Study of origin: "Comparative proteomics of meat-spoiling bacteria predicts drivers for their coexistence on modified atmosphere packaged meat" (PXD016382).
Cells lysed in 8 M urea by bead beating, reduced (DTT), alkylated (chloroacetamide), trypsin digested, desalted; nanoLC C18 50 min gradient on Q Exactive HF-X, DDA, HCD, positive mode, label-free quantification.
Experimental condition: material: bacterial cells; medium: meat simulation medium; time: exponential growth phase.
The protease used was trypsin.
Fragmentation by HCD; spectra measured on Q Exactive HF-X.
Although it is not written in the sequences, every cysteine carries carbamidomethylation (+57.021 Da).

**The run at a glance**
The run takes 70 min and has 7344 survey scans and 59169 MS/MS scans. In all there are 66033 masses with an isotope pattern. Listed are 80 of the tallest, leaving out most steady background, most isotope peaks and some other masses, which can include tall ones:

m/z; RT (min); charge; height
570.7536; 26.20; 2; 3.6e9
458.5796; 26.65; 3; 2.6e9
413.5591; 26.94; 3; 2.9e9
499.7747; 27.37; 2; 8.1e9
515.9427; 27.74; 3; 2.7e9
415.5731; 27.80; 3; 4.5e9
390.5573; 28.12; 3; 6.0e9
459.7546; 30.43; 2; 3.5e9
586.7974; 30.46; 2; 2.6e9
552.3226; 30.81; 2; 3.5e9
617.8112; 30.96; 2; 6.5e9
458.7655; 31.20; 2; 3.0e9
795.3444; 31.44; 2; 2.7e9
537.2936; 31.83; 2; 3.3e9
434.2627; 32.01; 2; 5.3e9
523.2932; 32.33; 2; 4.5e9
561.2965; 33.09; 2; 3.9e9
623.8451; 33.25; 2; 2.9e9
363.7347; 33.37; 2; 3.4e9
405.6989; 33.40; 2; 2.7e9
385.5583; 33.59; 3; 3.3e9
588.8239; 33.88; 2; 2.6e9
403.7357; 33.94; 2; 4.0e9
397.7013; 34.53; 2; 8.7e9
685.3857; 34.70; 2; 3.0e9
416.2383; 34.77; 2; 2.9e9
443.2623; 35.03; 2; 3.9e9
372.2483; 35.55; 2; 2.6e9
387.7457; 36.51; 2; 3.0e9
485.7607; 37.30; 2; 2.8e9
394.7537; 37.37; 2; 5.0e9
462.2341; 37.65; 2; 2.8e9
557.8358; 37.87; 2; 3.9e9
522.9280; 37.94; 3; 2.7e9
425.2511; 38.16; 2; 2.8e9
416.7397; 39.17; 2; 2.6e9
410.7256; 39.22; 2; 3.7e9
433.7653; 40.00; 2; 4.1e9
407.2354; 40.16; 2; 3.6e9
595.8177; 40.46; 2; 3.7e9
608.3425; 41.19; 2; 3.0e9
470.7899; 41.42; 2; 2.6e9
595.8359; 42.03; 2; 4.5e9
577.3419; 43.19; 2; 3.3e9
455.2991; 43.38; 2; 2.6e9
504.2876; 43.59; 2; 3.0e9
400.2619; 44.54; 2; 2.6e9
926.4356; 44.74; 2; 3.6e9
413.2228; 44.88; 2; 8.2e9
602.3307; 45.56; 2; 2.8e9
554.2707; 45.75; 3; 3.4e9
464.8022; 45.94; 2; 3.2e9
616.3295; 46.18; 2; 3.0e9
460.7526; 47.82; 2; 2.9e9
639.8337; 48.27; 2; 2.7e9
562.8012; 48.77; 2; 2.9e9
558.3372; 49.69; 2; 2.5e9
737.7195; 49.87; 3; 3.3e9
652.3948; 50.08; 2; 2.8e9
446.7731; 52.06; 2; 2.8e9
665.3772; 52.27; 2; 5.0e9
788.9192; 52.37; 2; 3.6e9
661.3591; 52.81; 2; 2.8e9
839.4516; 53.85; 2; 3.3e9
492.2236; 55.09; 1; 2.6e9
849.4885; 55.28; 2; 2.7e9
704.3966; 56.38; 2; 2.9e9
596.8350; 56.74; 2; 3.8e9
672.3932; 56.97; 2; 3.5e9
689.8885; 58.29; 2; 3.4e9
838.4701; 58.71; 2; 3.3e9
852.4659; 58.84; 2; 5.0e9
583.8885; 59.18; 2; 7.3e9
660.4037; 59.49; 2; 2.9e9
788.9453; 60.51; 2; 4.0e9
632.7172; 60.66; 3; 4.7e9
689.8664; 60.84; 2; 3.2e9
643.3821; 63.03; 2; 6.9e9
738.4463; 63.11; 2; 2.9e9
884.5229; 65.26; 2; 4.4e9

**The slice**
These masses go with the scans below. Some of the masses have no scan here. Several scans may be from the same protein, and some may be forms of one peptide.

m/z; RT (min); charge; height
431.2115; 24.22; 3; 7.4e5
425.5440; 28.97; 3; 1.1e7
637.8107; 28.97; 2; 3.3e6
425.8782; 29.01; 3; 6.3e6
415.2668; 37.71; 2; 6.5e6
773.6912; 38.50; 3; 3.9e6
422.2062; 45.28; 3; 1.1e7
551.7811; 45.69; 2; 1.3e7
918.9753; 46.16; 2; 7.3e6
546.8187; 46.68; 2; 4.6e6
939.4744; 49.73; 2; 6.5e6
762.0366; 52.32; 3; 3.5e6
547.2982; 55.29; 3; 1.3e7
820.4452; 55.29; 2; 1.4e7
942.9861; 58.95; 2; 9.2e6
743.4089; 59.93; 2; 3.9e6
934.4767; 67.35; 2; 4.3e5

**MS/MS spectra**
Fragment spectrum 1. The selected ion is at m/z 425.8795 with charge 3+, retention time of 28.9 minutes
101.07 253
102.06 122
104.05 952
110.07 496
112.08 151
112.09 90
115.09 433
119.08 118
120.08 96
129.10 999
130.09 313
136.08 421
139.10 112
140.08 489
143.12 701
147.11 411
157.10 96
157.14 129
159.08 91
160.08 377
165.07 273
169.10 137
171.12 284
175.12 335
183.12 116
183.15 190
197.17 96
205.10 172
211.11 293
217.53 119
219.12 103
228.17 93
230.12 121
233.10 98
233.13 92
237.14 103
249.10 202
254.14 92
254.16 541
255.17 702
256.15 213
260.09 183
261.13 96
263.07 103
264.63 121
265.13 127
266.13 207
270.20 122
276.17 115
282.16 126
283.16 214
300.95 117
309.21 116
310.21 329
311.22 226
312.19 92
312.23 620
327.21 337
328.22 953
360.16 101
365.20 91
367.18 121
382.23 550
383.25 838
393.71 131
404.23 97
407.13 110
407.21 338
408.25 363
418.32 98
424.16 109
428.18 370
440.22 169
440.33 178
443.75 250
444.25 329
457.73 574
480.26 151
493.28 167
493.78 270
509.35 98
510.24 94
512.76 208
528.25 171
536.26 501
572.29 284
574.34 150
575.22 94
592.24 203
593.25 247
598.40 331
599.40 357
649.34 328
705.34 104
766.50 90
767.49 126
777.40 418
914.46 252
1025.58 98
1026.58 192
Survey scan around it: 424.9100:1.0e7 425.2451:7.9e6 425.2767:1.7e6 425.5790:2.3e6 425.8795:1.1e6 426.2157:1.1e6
Putative peptide: MTQHQIEMTR isolated at M+1 [99%]
From: 2-succinyl-5-enolpyruvyl-6-hydroxy-3-cyclohexene-1-carboxylate synthase (menD, A0A1D2LSD9)
Peak assignments:
175.12,y1
276.17,y2
407.21,y3
536.26,y4
649.34,y5
777.40,y6
914.46,y7
457.73,y7²⁺
572.29,y9²⁺
233.10,b2
512.76,y8-H2O²⁺
205.10,a2
367.18,internal-TQH
101.07,Q immonium
102.06,E immonium
104.05,M immonium
110.07,H immonium
112.09,R-NH3 immonium

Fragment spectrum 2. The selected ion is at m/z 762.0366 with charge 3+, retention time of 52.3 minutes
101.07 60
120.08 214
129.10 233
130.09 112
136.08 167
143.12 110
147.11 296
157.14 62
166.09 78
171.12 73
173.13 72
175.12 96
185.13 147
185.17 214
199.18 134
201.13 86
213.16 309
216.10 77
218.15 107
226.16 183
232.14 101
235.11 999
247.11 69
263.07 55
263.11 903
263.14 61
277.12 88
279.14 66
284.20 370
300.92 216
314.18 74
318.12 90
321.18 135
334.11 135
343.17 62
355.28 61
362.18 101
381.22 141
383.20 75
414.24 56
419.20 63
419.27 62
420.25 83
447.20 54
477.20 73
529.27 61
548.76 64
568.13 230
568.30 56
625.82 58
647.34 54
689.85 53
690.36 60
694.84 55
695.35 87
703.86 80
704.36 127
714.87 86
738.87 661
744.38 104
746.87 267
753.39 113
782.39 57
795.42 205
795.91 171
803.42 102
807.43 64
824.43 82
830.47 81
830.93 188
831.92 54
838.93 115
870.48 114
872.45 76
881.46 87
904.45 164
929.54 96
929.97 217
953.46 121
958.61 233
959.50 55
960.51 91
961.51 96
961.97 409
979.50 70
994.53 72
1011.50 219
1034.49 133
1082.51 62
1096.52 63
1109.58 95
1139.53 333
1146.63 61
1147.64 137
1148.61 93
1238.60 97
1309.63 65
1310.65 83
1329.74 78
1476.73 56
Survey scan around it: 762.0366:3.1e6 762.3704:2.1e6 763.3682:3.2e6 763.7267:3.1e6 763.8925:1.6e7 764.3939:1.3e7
Putative peptide: DFVDM[Oxidation]ALPEDRPEMLQYAK [99%]
From: 2-succinyl-5-enolpyruvyl-6-hydroxy-3-cyclohexene-1-carboxylate synthase (menD, A0A1D2LSD9)
Peak assignments:
147.11,y1
218.15,y2
381.22,y3
979.50,y8
568.30,y9²⁺
625.82,y10²⁺
1476.73,y12
738.87,y12²⁺
795.42,y13²⁺
830.93,y14²⁺
904.45,y15²⁺
961.97,y16²⁺
1011.50,y17²⁺
263.11,b2
362.18,b3
477.20,b4
129.10,y1-H2O
130.09,y1-NH3
201.13,y2-NH3
872.45,y15-CH4SO²⁺
929.97,y16-CH4SO²⁺
953.46,y16-NH3²⁺
235.11,a2
334.11,internal-DM[Oxidation]A
447.20,internal-DM[Oxidation]AL
101.07,Q immonium
120.08,F immonium
136.08,Y immonium

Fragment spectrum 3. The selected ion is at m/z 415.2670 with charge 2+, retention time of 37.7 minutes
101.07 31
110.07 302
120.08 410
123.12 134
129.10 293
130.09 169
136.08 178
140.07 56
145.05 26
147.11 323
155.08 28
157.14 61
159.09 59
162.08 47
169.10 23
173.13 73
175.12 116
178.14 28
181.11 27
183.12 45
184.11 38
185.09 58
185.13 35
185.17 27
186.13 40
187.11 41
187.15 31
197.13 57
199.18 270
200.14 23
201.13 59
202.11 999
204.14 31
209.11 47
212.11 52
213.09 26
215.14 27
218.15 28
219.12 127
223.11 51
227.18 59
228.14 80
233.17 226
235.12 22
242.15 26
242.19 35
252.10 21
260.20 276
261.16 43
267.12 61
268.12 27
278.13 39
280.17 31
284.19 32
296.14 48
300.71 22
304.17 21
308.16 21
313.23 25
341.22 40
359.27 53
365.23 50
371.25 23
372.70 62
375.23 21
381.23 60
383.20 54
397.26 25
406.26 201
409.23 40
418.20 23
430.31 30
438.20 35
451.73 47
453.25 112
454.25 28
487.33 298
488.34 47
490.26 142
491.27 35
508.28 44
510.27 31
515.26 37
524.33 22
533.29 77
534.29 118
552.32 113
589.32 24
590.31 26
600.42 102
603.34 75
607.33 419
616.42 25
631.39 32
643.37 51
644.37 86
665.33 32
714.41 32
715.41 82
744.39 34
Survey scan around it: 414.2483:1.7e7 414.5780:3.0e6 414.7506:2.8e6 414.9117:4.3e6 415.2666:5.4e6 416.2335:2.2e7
Putative peptide: QTIGAVLK [99%]
From: MFS transporter (BTBSAS_10181, A0A1D2LE94)
Peak assignments:
147.11,y1
260.20,y2
359.27,y3
430.31,y4
487.33,y5
600.42,y6
300.71,y6²⁺
129.10,y1-H2O
130.09,y1-NH3
242.19,y2-H2O
212.11,b2-H2O
213.09,b2-NH3
383.20,b4-NH3
453.25,b5-H2O
552.32,b6-H2O
101.07,a1
406.26,parent-H2O²⁺
228.14,internal-GAV
242.15,internal-IGA
341.22,internal-IGAV

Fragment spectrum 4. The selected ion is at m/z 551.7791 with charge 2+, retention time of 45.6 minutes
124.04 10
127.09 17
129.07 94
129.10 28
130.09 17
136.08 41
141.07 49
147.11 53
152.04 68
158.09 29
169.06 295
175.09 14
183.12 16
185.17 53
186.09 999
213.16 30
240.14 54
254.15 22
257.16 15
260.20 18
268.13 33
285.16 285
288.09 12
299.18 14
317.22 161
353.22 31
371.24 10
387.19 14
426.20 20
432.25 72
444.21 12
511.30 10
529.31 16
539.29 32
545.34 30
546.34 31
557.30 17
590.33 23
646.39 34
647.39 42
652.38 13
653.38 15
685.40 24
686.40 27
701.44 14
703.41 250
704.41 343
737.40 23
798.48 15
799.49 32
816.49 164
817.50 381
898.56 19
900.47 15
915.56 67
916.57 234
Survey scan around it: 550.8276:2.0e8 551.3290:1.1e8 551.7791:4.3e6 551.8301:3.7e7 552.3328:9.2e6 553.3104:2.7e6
Putative peptide: AMYFSASGLR [90%]
From: MFS transporter (BTBSAS_10181, A0A1D2LE94)
Peak assignments:
432.25,y4
590.33,y6
737.40,y7
900.47,y8
158.09,y1-NH3
175.09,a2
136.08,Y immonium

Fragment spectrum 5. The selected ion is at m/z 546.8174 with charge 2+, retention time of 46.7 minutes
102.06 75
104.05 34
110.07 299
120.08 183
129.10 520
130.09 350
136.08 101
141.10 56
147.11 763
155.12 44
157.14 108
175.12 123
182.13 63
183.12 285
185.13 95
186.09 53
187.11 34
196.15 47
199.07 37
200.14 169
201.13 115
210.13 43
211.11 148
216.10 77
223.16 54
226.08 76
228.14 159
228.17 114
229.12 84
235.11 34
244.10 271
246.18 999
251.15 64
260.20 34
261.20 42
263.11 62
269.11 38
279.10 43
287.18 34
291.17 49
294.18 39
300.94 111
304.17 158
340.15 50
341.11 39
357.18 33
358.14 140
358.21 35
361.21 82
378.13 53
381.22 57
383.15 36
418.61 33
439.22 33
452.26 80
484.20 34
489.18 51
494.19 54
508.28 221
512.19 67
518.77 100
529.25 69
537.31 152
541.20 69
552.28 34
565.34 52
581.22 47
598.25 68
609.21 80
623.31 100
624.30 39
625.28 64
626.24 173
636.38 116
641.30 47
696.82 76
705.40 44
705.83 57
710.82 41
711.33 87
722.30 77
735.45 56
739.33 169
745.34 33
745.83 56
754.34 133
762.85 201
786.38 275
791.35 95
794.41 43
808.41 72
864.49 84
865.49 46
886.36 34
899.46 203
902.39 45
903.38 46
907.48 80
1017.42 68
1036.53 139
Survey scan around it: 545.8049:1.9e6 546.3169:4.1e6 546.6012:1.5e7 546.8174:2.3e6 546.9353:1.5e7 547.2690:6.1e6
Putative peptide: no reliable match

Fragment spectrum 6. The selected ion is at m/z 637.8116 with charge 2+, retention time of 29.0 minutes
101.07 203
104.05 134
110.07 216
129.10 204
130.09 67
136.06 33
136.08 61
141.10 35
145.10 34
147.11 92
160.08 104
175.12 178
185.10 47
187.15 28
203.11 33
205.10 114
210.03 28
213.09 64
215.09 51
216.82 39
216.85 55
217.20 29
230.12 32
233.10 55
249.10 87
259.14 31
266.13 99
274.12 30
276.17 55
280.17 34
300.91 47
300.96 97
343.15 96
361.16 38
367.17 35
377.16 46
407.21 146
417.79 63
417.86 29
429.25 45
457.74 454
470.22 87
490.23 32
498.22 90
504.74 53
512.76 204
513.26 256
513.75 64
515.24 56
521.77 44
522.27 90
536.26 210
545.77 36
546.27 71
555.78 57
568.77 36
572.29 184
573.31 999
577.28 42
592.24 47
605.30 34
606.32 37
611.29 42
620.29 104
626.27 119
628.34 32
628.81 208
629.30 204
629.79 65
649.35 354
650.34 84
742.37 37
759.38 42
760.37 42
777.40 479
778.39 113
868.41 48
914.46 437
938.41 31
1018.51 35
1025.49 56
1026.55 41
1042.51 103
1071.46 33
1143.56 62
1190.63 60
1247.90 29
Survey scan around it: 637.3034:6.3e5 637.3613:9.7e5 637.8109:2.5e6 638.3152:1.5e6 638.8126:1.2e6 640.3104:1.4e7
Putative peptide: MTQHQIEMTR [99%]
From: 2-succinyl-5-enolpyruvyl-6-hydroxy-3-cyclohexene-1-carboxylate synthase (menD, A0A1D2LSD9)
Peak assignments:
175.12,y1
276.17,y2
407.21,y3
536.26,y4
649.35,y5
777.40,y6
914.46,y7
457.74,y7²⁺
1042.51,y8
521.77,y8²⁺
1143.56,y9
572.29,y9²⁺
233.10,b2
361.16,b3
498.22,b4
626.27,b5
868.41,b7
259.14,y2-NH3
759.38,y6-H2O
760.37,y6-NH3
1025.49,y8-NH3
512.76,y8-H2O²⁺
513.26,y8-NH3²⁺
215.09,b2-H2O
343.15,b3-H2O
205.10,a2
628.81,parent-H2O²⁺
629.30,parent-NH3²⁺
230.12,internal-TQ
266.13,internal-QH
101.07,Q immonium
104.05,M immonium
110.07,H immonium

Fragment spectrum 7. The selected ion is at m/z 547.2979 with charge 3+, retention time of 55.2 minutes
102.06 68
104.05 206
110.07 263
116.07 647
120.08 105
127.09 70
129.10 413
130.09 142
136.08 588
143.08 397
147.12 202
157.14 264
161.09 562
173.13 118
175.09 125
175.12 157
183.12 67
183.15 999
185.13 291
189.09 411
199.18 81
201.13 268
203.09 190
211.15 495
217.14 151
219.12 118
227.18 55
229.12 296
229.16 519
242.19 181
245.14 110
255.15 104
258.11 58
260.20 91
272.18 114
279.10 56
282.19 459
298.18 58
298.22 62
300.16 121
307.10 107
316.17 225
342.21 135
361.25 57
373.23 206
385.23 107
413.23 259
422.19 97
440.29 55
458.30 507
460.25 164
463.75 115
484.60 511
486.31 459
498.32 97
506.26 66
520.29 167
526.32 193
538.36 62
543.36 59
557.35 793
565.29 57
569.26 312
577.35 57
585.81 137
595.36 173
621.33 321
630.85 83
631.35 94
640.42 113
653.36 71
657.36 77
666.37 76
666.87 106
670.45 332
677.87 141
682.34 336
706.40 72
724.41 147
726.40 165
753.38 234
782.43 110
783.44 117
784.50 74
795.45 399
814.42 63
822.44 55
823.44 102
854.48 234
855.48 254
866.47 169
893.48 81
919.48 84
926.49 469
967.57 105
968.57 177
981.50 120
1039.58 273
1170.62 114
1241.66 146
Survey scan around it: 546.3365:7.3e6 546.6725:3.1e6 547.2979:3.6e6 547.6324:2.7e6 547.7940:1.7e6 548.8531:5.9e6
Putative peptide: STPLAMLMAEHPTLK [99%]
From: 2-succinyl-5-enolpyruvyl-6-hydroxy-3-cyclohexene-1-carboxylate synthase (menD, A0A1D2LSD9)
Peak assignments:
147.12,y1
260.20,y2
361.25,y3
458.30,y4
595.36,y5
298.18,y5²⁺
724.41,y6
795.45,y7
926.49,y8
463.75,y8²⁺
1039.58,y9
520.29,y9²⁺
1170.62,y10
585.81,y10²⁺
1241.66,y11
621.33,y11²⁺
677.87,y12²⁺
726.40,y13²⁺
484.60,y13³⁺
189.09,b2
129.10,y1-H2O
130.09,y1-NH3
242.19,y2-H2O
440.29,y4-H2O
706.40,y6-H2O
161.09,a2
282.19,internal-PLA
316.17,internal-LAM
413.23,internal-PLAM
526.32,internal-PLAML
102.06,E immonium
104.05,M immonium
110.07,H immonium
Another precursor seems to contribute: IDLALFSCR (2+), giving y1 175.12, b2 229.12, b3 342.21, y3 422.19, y4 569.26, y5 682.34, y6 753.38, y7 866.47, y8 981.50

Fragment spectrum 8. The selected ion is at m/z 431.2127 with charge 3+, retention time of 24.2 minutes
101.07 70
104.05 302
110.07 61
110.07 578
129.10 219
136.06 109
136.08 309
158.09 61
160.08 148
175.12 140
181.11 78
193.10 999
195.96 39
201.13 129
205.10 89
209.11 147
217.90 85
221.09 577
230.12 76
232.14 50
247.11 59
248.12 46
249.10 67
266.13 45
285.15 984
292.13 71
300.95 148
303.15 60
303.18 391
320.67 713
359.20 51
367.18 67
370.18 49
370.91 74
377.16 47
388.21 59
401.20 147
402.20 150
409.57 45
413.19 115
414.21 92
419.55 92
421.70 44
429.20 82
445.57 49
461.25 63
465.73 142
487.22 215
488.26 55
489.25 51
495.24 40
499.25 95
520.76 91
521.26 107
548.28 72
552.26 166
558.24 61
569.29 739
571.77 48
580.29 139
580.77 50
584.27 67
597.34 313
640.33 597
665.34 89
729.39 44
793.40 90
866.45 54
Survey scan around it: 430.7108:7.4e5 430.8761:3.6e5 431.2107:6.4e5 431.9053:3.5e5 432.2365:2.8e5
Putative peptide: MTQHQIEM[Oxidation]TR isolated at M+1 [80%]; other [20%]
From: 2-succinyl-5-enolpyruvyl-6-hydroxy-3-cyclohexene-1-carboxylate synthase (menD, A0A1D2LSD9), if the peptide is right
Peak assignments:
175.12,y1
552.26,y4
665.34,y5
793.40,y6
465.73,y7²⁺
580.29,y9²⁺
370.18,b6²⁺
158.09,y1-NH3
488.26,y4-CH4SO
520.76,y8-H2O²⁺
571.77,y9-NH3²⁺
205.10,a2
101.07,Q immonium
104.05,M immonium
110.07,H immonium
521.26,y8-H2O²⁺ isotope

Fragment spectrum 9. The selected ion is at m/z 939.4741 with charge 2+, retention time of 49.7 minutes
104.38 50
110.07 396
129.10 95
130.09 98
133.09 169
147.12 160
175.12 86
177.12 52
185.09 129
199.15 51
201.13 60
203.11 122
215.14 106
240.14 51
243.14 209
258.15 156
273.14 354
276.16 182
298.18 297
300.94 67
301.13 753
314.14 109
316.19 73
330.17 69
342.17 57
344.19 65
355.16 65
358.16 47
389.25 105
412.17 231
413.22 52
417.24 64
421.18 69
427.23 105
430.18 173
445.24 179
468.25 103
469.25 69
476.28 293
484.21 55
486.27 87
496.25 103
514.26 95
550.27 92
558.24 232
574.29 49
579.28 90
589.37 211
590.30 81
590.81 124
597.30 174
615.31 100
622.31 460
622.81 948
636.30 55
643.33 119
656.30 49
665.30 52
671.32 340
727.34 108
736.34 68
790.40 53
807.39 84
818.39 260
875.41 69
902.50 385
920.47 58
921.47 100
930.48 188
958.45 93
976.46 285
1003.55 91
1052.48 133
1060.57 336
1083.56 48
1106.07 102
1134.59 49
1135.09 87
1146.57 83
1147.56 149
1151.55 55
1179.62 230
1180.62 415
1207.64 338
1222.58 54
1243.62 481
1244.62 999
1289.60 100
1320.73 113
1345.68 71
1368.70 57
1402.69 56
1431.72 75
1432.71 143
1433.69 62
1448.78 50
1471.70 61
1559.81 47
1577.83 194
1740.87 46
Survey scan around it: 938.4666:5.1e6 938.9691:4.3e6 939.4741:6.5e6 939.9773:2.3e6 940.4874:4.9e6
Putative peptide: HYEQLFGTPTDISIEK [90%]
From: 2-succinyl-5-enolpyruvyl-6-hydroxy-3-cyclohexene-1-carboxylate synthase (menD, A0A1D2LSD9)
Peak assignments:
147.12,y1
276.16,y2
389.25,y3
476.28,y4
589.37,y5
902.50,y8
1003.55,y9
1060.57,y10
1207.64,y11
1320.73,y12
1448.78,y13
1577.83,y14
301.13,b2
430.18,b3
558.24,b4
671.32,b5
818.39,b6
875.41,b7
976.46,b8
1289.60,b11
1402.69,b12
129.10,y1-H2O
130.09,y1-NH3
258.15,y2-H2O
1559.81,y14-H2O
412.17,b3-H2O
958.45,b8-H2O
636.30,b11-H2O²⁺
1471.70,b13-H2O
273.14,a2
643.33,a5
790.40,a6
930.48,parent-H2O²⁺
201.13,internal-IS
215.14,internal-IE-CO
243.14,internal-IE
314.14,internal-PTD
330.17,internal-TDI
421.18,internal-YEQ
427.23,internal-PTDI
514.26,internal-PTDIS
110.07,H immonium
Another precursor seems to contribute: TTLESTPPELAADIM[Oxidation]DR (2+), giving y1 175.12, b2 203.11, b3 316.19, b4 445.24, y4 550.27, y5 665.30, y6 736.34, y8 920.47, y11 1243.62

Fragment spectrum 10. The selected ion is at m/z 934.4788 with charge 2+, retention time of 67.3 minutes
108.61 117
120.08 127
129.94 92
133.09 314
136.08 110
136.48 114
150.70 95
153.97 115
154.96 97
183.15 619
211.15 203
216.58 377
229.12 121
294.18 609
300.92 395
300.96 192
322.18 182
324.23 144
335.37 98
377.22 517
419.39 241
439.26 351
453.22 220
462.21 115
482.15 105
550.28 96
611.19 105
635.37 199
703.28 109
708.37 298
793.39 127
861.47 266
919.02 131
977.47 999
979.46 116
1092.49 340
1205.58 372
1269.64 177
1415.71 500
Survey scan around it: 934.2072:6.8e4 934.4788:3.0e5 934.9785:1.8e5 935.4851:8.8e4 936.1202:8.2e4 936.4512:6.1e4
Putative peptide: [Gln->pyro-Glu]-QPLMPILDPSPFSGEEK [90%]
From: 2-succinyl-5-enolpyruvyl-6-hydroxy-3-cyclohexene-1-carboxylate synthase (menD, A0A1D2LSD9)
Peak assignments:
793.39,y7
977.47,y9
1092.49,y10
1205.58,y11
1415.71,y13
708.37,y13²⁺
322.18,b3
453.22,b4
550.28,b5
294.18,a3
324.23,internal-PIL
439.26,internal-PILD
120.08,F immonium

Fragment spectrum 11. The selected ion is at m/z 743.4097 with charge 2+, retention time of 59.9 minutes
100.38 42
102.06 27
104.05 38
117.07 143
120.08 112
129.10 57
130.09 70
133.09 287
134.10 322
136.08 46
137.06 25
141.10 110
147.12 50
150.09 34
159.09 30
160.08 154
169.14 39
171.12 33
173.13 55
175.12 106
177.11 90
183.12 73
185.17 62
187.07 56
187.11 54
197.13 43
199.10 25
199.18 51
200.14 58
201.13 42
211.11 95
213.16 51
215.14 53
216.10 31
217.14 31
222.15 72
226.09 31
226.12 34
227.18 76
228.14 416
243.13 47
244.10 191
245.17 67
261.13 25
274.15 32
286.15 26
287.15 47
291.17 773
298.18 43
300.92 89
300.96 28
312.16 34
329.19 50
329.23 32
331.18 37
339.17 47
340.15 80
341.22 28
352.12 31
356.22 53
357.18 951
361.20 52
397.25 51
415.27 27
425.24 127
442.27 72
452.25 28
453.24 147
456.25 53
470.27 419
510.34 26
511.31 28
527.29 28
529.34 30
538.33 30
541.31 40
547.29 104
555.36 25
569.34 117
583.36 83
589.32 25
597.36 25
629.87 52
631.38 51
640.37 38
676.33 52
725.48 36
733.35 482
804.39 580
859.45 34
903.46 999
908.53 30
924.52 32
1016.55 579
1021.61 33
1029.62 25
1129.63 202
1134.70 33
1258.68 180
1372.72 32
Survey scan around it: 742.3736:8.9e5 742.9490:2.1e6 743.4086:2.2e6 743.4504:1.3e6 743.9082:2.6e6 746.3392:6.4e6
Putative peptide: INELIVAGEWWR [99%]
From: Peptidase S54 rhomboid domain-containing protein (CNY62_01805, A0A1D2LBJ5)
Peak assignments:
175.12,y1
361.20,y2
547.29,y3
676.33,y4
733.35,y5
804.39,y6
903.46,y7
1016.55,y8
1129.63,y9
1258.68,y10
1372.72,y11
228.14,b2
357.18,b3
470.27,b4
583.36,b5
211.11,b2-NH3
339.17,b3-H2O
340.15,b3-NH3
453.24,b4-NH3
200.14,a2
329.19,a3
442.27,a4
555.36,a5
171.12,internal-VA
185.17,internal-IV-CO
187.07,internal-GE
199.18,internal-LI-CO
213.16,internal-IV
216.10,internal-NE-CO
226.09,internal-NE-H2O
227.18,internal-LI
244.10,internal-NE
341.22,internal-IVAG
356.22,internal-ELI
102.06,E immonium
159.09,W immonium

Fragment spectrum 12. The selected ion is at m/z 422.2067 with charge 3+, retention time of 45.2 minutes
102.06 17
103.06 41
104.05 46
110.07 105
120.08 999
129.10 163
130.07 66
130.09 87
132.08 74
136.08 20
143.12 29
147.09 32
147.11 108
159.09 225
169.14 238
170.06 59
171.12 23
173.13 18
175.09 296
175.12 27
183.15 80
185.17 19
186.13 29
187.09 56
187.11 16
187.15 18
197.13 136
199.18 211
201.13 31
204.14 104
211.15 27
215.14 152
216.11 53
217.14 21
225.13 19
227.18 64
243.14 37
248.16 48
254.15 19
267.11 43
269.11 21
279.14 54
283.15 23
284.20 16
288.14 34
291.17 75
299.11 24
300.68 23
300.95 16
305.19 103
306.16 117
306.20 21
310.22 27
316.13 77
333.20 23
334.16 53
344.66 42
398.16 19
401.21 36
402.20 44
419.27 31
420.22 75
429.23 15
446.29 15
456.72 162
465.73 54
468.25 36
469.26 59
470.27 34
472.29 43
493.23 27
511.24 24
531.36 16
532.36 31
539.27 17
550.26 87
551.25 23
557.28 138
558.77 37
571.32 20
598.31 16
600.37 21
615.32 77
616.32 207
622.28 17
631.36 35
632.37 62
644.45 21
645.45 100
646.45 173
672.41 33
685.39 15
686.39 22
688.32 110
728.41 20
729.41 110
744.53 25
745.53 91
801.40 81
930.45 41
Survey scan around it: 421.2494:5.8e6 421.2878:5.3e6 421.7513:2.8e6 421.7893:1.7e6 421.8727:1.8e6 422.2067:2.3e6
Putative peptide: none found

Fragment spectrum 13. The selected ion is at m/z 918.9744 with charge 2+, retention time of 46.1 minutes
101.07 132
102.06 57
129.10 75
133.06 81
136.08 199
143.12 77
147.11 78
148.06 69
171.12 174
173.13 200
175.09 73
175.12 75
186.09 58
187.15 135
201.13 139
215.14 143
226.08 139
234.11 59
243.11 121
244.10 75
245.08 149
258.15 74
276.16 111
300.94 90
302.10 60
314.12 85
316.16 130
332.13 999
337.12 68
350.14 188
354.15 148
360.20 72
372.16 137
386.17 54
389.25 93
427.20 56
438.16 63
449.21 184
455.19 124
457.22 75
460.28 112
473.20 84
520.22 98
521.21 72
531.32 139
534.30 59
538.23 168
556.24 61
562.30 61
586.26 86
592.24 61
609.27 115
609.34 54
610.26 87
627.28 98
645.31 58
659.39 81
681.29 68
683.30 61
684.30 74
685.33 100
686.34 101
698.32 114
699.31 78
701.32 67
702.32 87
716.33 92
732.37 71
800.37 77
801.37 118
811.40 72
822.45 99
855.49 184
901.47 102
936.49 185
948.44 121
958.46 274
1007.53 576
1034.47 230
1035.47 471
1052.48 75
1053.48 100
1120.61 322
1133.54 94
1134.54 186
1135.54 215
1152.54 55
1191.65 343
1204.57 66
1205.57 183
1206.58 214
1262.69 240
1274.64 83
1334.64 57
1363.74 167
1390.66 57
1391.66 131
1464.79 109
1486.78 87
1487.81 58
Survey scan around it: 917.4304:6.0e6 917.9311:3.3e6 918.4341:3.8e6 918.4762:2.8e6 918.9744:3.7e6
Putative peptide: ENQTTAAIANYQAAIEK isolated at M+1 [99%]
From: Peptidase S54 rhomboid domain-containing protein (CNY62_01805, A0A1D2LBJ5)
Peak assignments:
147.11,y1
276.16,y2
389.25,y3
460.28,y4
531.32,y5
659.39,y6
822.45,y7
936.49,y8
1007.53,y9
1120.61,y10
1191.65,y11
1262.69,y12
1363.74,y13
1464.79,y14
244.10,b2
372.16,b3
473.20,b4
716.33,b7
129.10,y1-H2O
258.15,y2-H2O
226.08,b2-H2O
354.15,b3-H2O
455.19,b4-H2O
556.24,b5-H2O
627.28,b6-H2O
698.32,b7-H2O
699.31,b7-NH3
811.40,b8-H2O
102.06,a1
101.07,Q immonium
136.08,Y immonium

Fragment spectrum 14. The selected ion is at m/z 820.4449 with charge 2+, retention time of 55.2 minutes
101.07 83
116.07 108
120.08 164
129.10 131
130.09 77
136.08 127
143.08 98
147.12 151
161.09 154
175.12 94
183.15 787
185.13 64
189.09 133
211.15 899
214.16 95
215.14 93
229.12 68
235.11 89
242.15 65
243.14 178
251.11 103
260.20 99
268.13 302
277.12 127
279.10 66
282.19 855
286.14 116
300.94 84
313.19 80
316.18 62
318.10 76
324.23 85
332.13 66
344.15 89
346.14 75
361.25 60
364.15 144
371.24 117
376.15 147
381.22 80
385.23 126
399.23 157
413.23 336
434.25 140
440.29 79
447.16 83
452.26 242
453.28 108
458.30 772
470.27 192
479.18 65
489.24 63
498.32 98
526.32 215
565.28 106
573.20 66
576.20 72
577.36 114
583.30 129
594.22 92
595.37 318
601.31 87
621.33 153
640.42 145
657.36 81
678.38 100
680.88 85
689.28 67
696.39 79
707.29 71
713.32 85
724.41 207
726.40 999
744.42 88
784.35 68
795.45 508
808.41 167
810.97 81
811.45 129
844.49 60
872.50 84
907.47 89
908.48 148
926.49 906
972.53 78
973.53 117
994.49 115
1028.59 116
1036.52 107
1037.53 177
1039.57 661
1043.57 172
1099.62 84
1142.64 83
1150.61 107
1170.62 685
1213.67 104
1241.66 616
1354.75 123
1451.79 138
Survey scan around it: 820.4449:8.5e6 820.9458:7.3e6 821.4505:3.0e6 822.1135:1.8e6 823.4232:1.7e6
Same neutral mass as scan 7, at another charge and at about the same time. Recurring here: that scan's y6, y7, y8, y9, y10, y11, y11²⁺ and y13²⁺.
Putative peptide: STPLAMLMAEHPTLK [99%]
From: 2-succinyl-5-enolpyruvyl-6-hydroxy-3-cyclohexene-1-carboxylate synthase (menD, A0A1D2LSD9)
Peak assignments:
147.12,y1
260.20,y2
361.25,y3
458.30,y4
595.37,y5
724.41,y6
795.45,y7
926.49,y8
1039.57,y9
1170.62,y10
1241.66,y11
621.33,y11²⁺
1354.75,y12
1451.79,y13
726.40,y13²⁺
189.09,b2
286.14,b3
399.23,b4
470.27,b5
601.31,b6
129.10,y1-H2O
130.09,y1-NH3
440.29,y4-H2O
577.36,y5-H2O
908.48,y8-H2O
268.13,b3-H2O
381.22,b4-H2O
452.26,b5-H2O
583.30,b6-H2O
696.39,b7-H2O
161.09,a2
371.24,a4
183.15,internal-PL-CO
185.13,internal-LA
211.15,internal-PL
215.14,internal-TL
282.19,internal-PLA
332.13,internal-MAE
413.23,internal-PLAM
526.32,internal-PLAML
657.36,internal-PLAMLM

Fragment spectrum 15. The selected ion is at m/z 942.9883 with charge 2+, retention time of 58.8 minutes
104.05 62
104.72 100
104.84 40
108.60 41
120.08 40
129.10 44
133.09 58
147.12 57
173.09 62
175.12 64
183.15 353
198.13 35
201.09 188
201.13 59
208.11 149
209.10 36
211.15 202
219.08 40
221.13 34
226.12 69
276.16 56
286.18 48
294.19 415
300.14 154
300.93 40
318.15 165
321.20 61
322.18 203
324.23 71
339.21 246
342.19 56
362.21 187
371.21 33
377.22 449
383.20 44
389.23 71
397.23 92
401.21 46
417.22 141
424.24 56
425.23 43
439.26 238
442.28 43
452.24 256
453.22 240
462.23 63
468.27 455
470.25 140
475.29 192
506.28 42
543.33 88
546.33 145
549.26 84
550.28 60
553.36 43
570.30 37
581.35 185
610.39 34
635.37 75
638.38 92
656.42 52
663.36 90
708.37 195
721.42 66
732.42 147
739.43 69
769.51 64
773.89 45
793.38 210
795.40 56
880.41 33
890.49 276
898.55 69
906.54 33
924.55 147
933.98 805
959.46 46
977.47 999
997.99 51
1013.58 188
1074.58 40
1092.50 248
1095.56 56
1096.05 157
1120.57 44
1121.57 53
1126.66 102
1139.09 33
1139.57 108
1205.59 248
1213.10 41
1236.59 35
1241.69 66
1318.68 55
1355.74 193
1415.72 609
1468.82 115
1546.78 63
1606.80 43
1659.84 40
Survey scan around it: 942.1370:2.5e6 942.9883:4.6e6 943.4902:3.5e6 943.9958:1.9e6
Relative to scan 10, the neutral mass is about 17.02 Da heavier. Shared peaks include scan 10's y7, y9, y10, y11, y13 and y13²⁺. Shifted by that mass: that scan's b4 to 470.25.
Putative peptide: QPLMPILDPSPFSGEEK [99%]
From: 2-succinyl-5-enolpyruvyl-6-hydroxy-3-cyclohexene-1-carboxylate synthase (menD, A0A1D2LSD9)
Peak assignments:
147.12,y1
276.16,y2
462.23,y4
549.26,y5
793.38,y7
977.47,y9
1092.50,y10
1205.59,y11
1318.68,y12
1415.72,y13
708.37,y13²⁺
1546.78,y14
773.89,y14²⁺
1659.84,y15
226.12,b2
339.21,b3
470.25,b4
129.10,y1-H2O
959.46,y9-H2O
208.11,b2-H2O
209.10,b2-NH3
321.20,b3-H2O
322.18,b3-NH3
452.24,b4-H2O
453.22,b4-NH3
550.28,b5-NH3
663.36,b6-NH3
890.49,b8-H2O
1074.58,b10-H2O
198.13,a2
933.98,parent-H2O²⁺
183.15,internal-PL-CO
211.15,internal-PL
324.23,internal-PIL
342.19,internal-PLM
439.26,internal-PILD
104.05,M immonium
120.08,F immonium

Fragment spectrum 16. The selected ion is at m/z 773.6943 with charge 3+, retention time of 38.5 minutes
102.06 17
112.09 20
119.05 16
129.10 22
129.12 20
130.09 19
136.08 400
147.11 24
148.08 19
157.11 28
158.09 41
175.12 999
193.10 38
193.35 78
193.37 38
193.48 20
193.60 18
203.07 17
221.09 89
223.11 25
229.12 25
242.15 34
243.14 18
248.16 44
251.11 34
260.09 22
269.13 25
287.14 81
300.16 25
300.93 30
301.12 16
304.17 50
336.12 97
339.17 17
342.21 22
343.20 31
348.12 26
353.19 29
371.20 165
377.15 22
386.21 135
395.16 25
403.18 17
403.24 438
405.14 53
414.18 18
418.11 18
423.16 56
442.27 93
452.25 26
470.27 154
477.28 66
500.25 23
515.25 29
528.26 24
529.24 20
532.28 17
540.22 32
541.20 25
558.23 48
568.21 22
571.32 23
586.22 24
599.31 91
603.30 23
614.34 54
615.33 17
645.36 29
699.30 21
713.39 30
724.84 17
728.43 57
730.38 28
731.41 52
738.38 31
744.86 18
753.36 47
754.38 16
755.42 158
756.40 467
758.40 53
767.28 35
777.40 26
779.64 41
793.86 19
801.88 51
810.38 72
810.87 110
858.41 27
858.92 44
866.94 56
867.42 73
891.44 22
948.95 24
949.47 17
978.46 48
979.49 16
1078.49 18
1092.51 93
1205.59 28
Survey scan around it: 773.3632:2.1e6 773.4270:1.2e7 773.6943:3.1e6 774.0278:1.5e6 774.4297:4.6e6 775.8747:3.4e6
Putative peptide: YGDSYLN[Deamidated]GNEINSNYHTQTK [80%]; YGDSYLNGNEINSNYHTQTK isolated at M+1 [10%]
From: DUF4097 domain-containing protein (CNY62_02700, A0A1D2LT64)
Peak assignments, taking the likeliest candidate:
147.11,y1
248.16,y2
477.28,y4
614.34,y5
777.40,y6
891.44,y7
978.46,y8
1092.51,y9
1205.59,y10
603.30,y10²⁺
724.84,y12²⁺
753.36,y13²⁺
810.87,y14²⁺
867.42,y15²⁺
948.95,y16²⁺
1078.49,y19²⁺
221.09,b2
336.12,b3
423.16,b4
586.22,b5
699.30,b6
129.10,y1-H2O
130.09,y1-NH3
744.86,y13-NH3²⁺
801.88,y14-H2O²⁺
858.41,y15-H2O²⁺
858.92,y15-NH3²⁺
405.14,b4-H2O
568.21,b5-H2O
193.10,a2
395.16,a4
260.09,internal-GDS
102.06,E immonium
136.08,Y immonium

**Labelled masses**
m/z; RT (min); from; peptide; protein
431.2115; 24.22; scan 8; MTQHQIEM[Oxidation]TR isolated at M+1 (uncertain); menD, if the peptide is right
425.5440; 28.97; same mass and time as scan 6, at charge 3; MTQHQIEMTR; menD
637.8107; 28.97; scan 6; MTQHQIEMTR; menD
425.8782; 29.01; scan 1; MTQHQIEMTR isolated at M+1; menD
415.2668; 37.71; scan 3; QTIGAVLK; MFS transporter (A0A1D2LE94)
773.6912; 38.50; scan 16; YGDSYLN[Deamidated]GNEINSNYHTQTK (uncertain); DUF4097 domain-containing protein (A0A1D2LT64)
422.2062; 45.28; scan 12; not assigned; -
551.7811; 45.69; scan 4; AMYFSASGLR; MFS transporter (A0A1D2LE94)
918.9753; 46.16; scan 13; ENQTTAAIANYQAAIEK isolated at M+1; Peptidase S54 rhomboid domain-containing protein (A0A1D2LBJ5)
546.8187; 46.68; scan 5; not assigned; -
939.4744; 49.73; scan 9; HYEQLFGTPTDISIEK; menD
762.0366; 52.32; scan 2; DFVDM[Oxidation]ALPEDRPEMLQYAK; menD
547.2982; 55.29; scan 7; STPLAMLMAEHPTLK; menD
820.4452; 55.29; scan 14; STPLAMLMAEHPTLK; menD
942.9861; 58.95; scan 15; QPLMPILDPSPFSGEEK; menD
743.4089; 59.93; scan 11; INELIVAGEWWR; Peptidase S54 rhomboid domain-containing protein (A0A1D2LBJ5)
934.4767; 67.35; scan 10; [Gln->pyro-Glu]-QPLMPILDPSPFSGEEK; menD

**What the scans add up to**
- Scans 1, 2, 6, 7, 9, 10, 14 and 15: 5 peptides of 2-succinyl-5-enolpyruvyl-6-hydroxy-3-cyclohexene-1-carboxylate synthase (menD, A0A1D2LSD9). These scans cover residues 1-10, 35-49, 133-151, 177-193 and 503-518 of its 581 residues. Scan 8 may belong here too.
- Scans 3 and 4: 2 peptides of MFS transporter (BTBSAS_10181, A0A1D2LE94). These scans cover residues 202-209 and 356-365 of its 417 residues.
- Scans 11 and 13: 2 peptides of Peptidase S54 rhomboid domain-containing protein (CNY62_01805, A0A1D2LBJ5). These scans cover residues 216-227 and 442-458 of its 509 residues.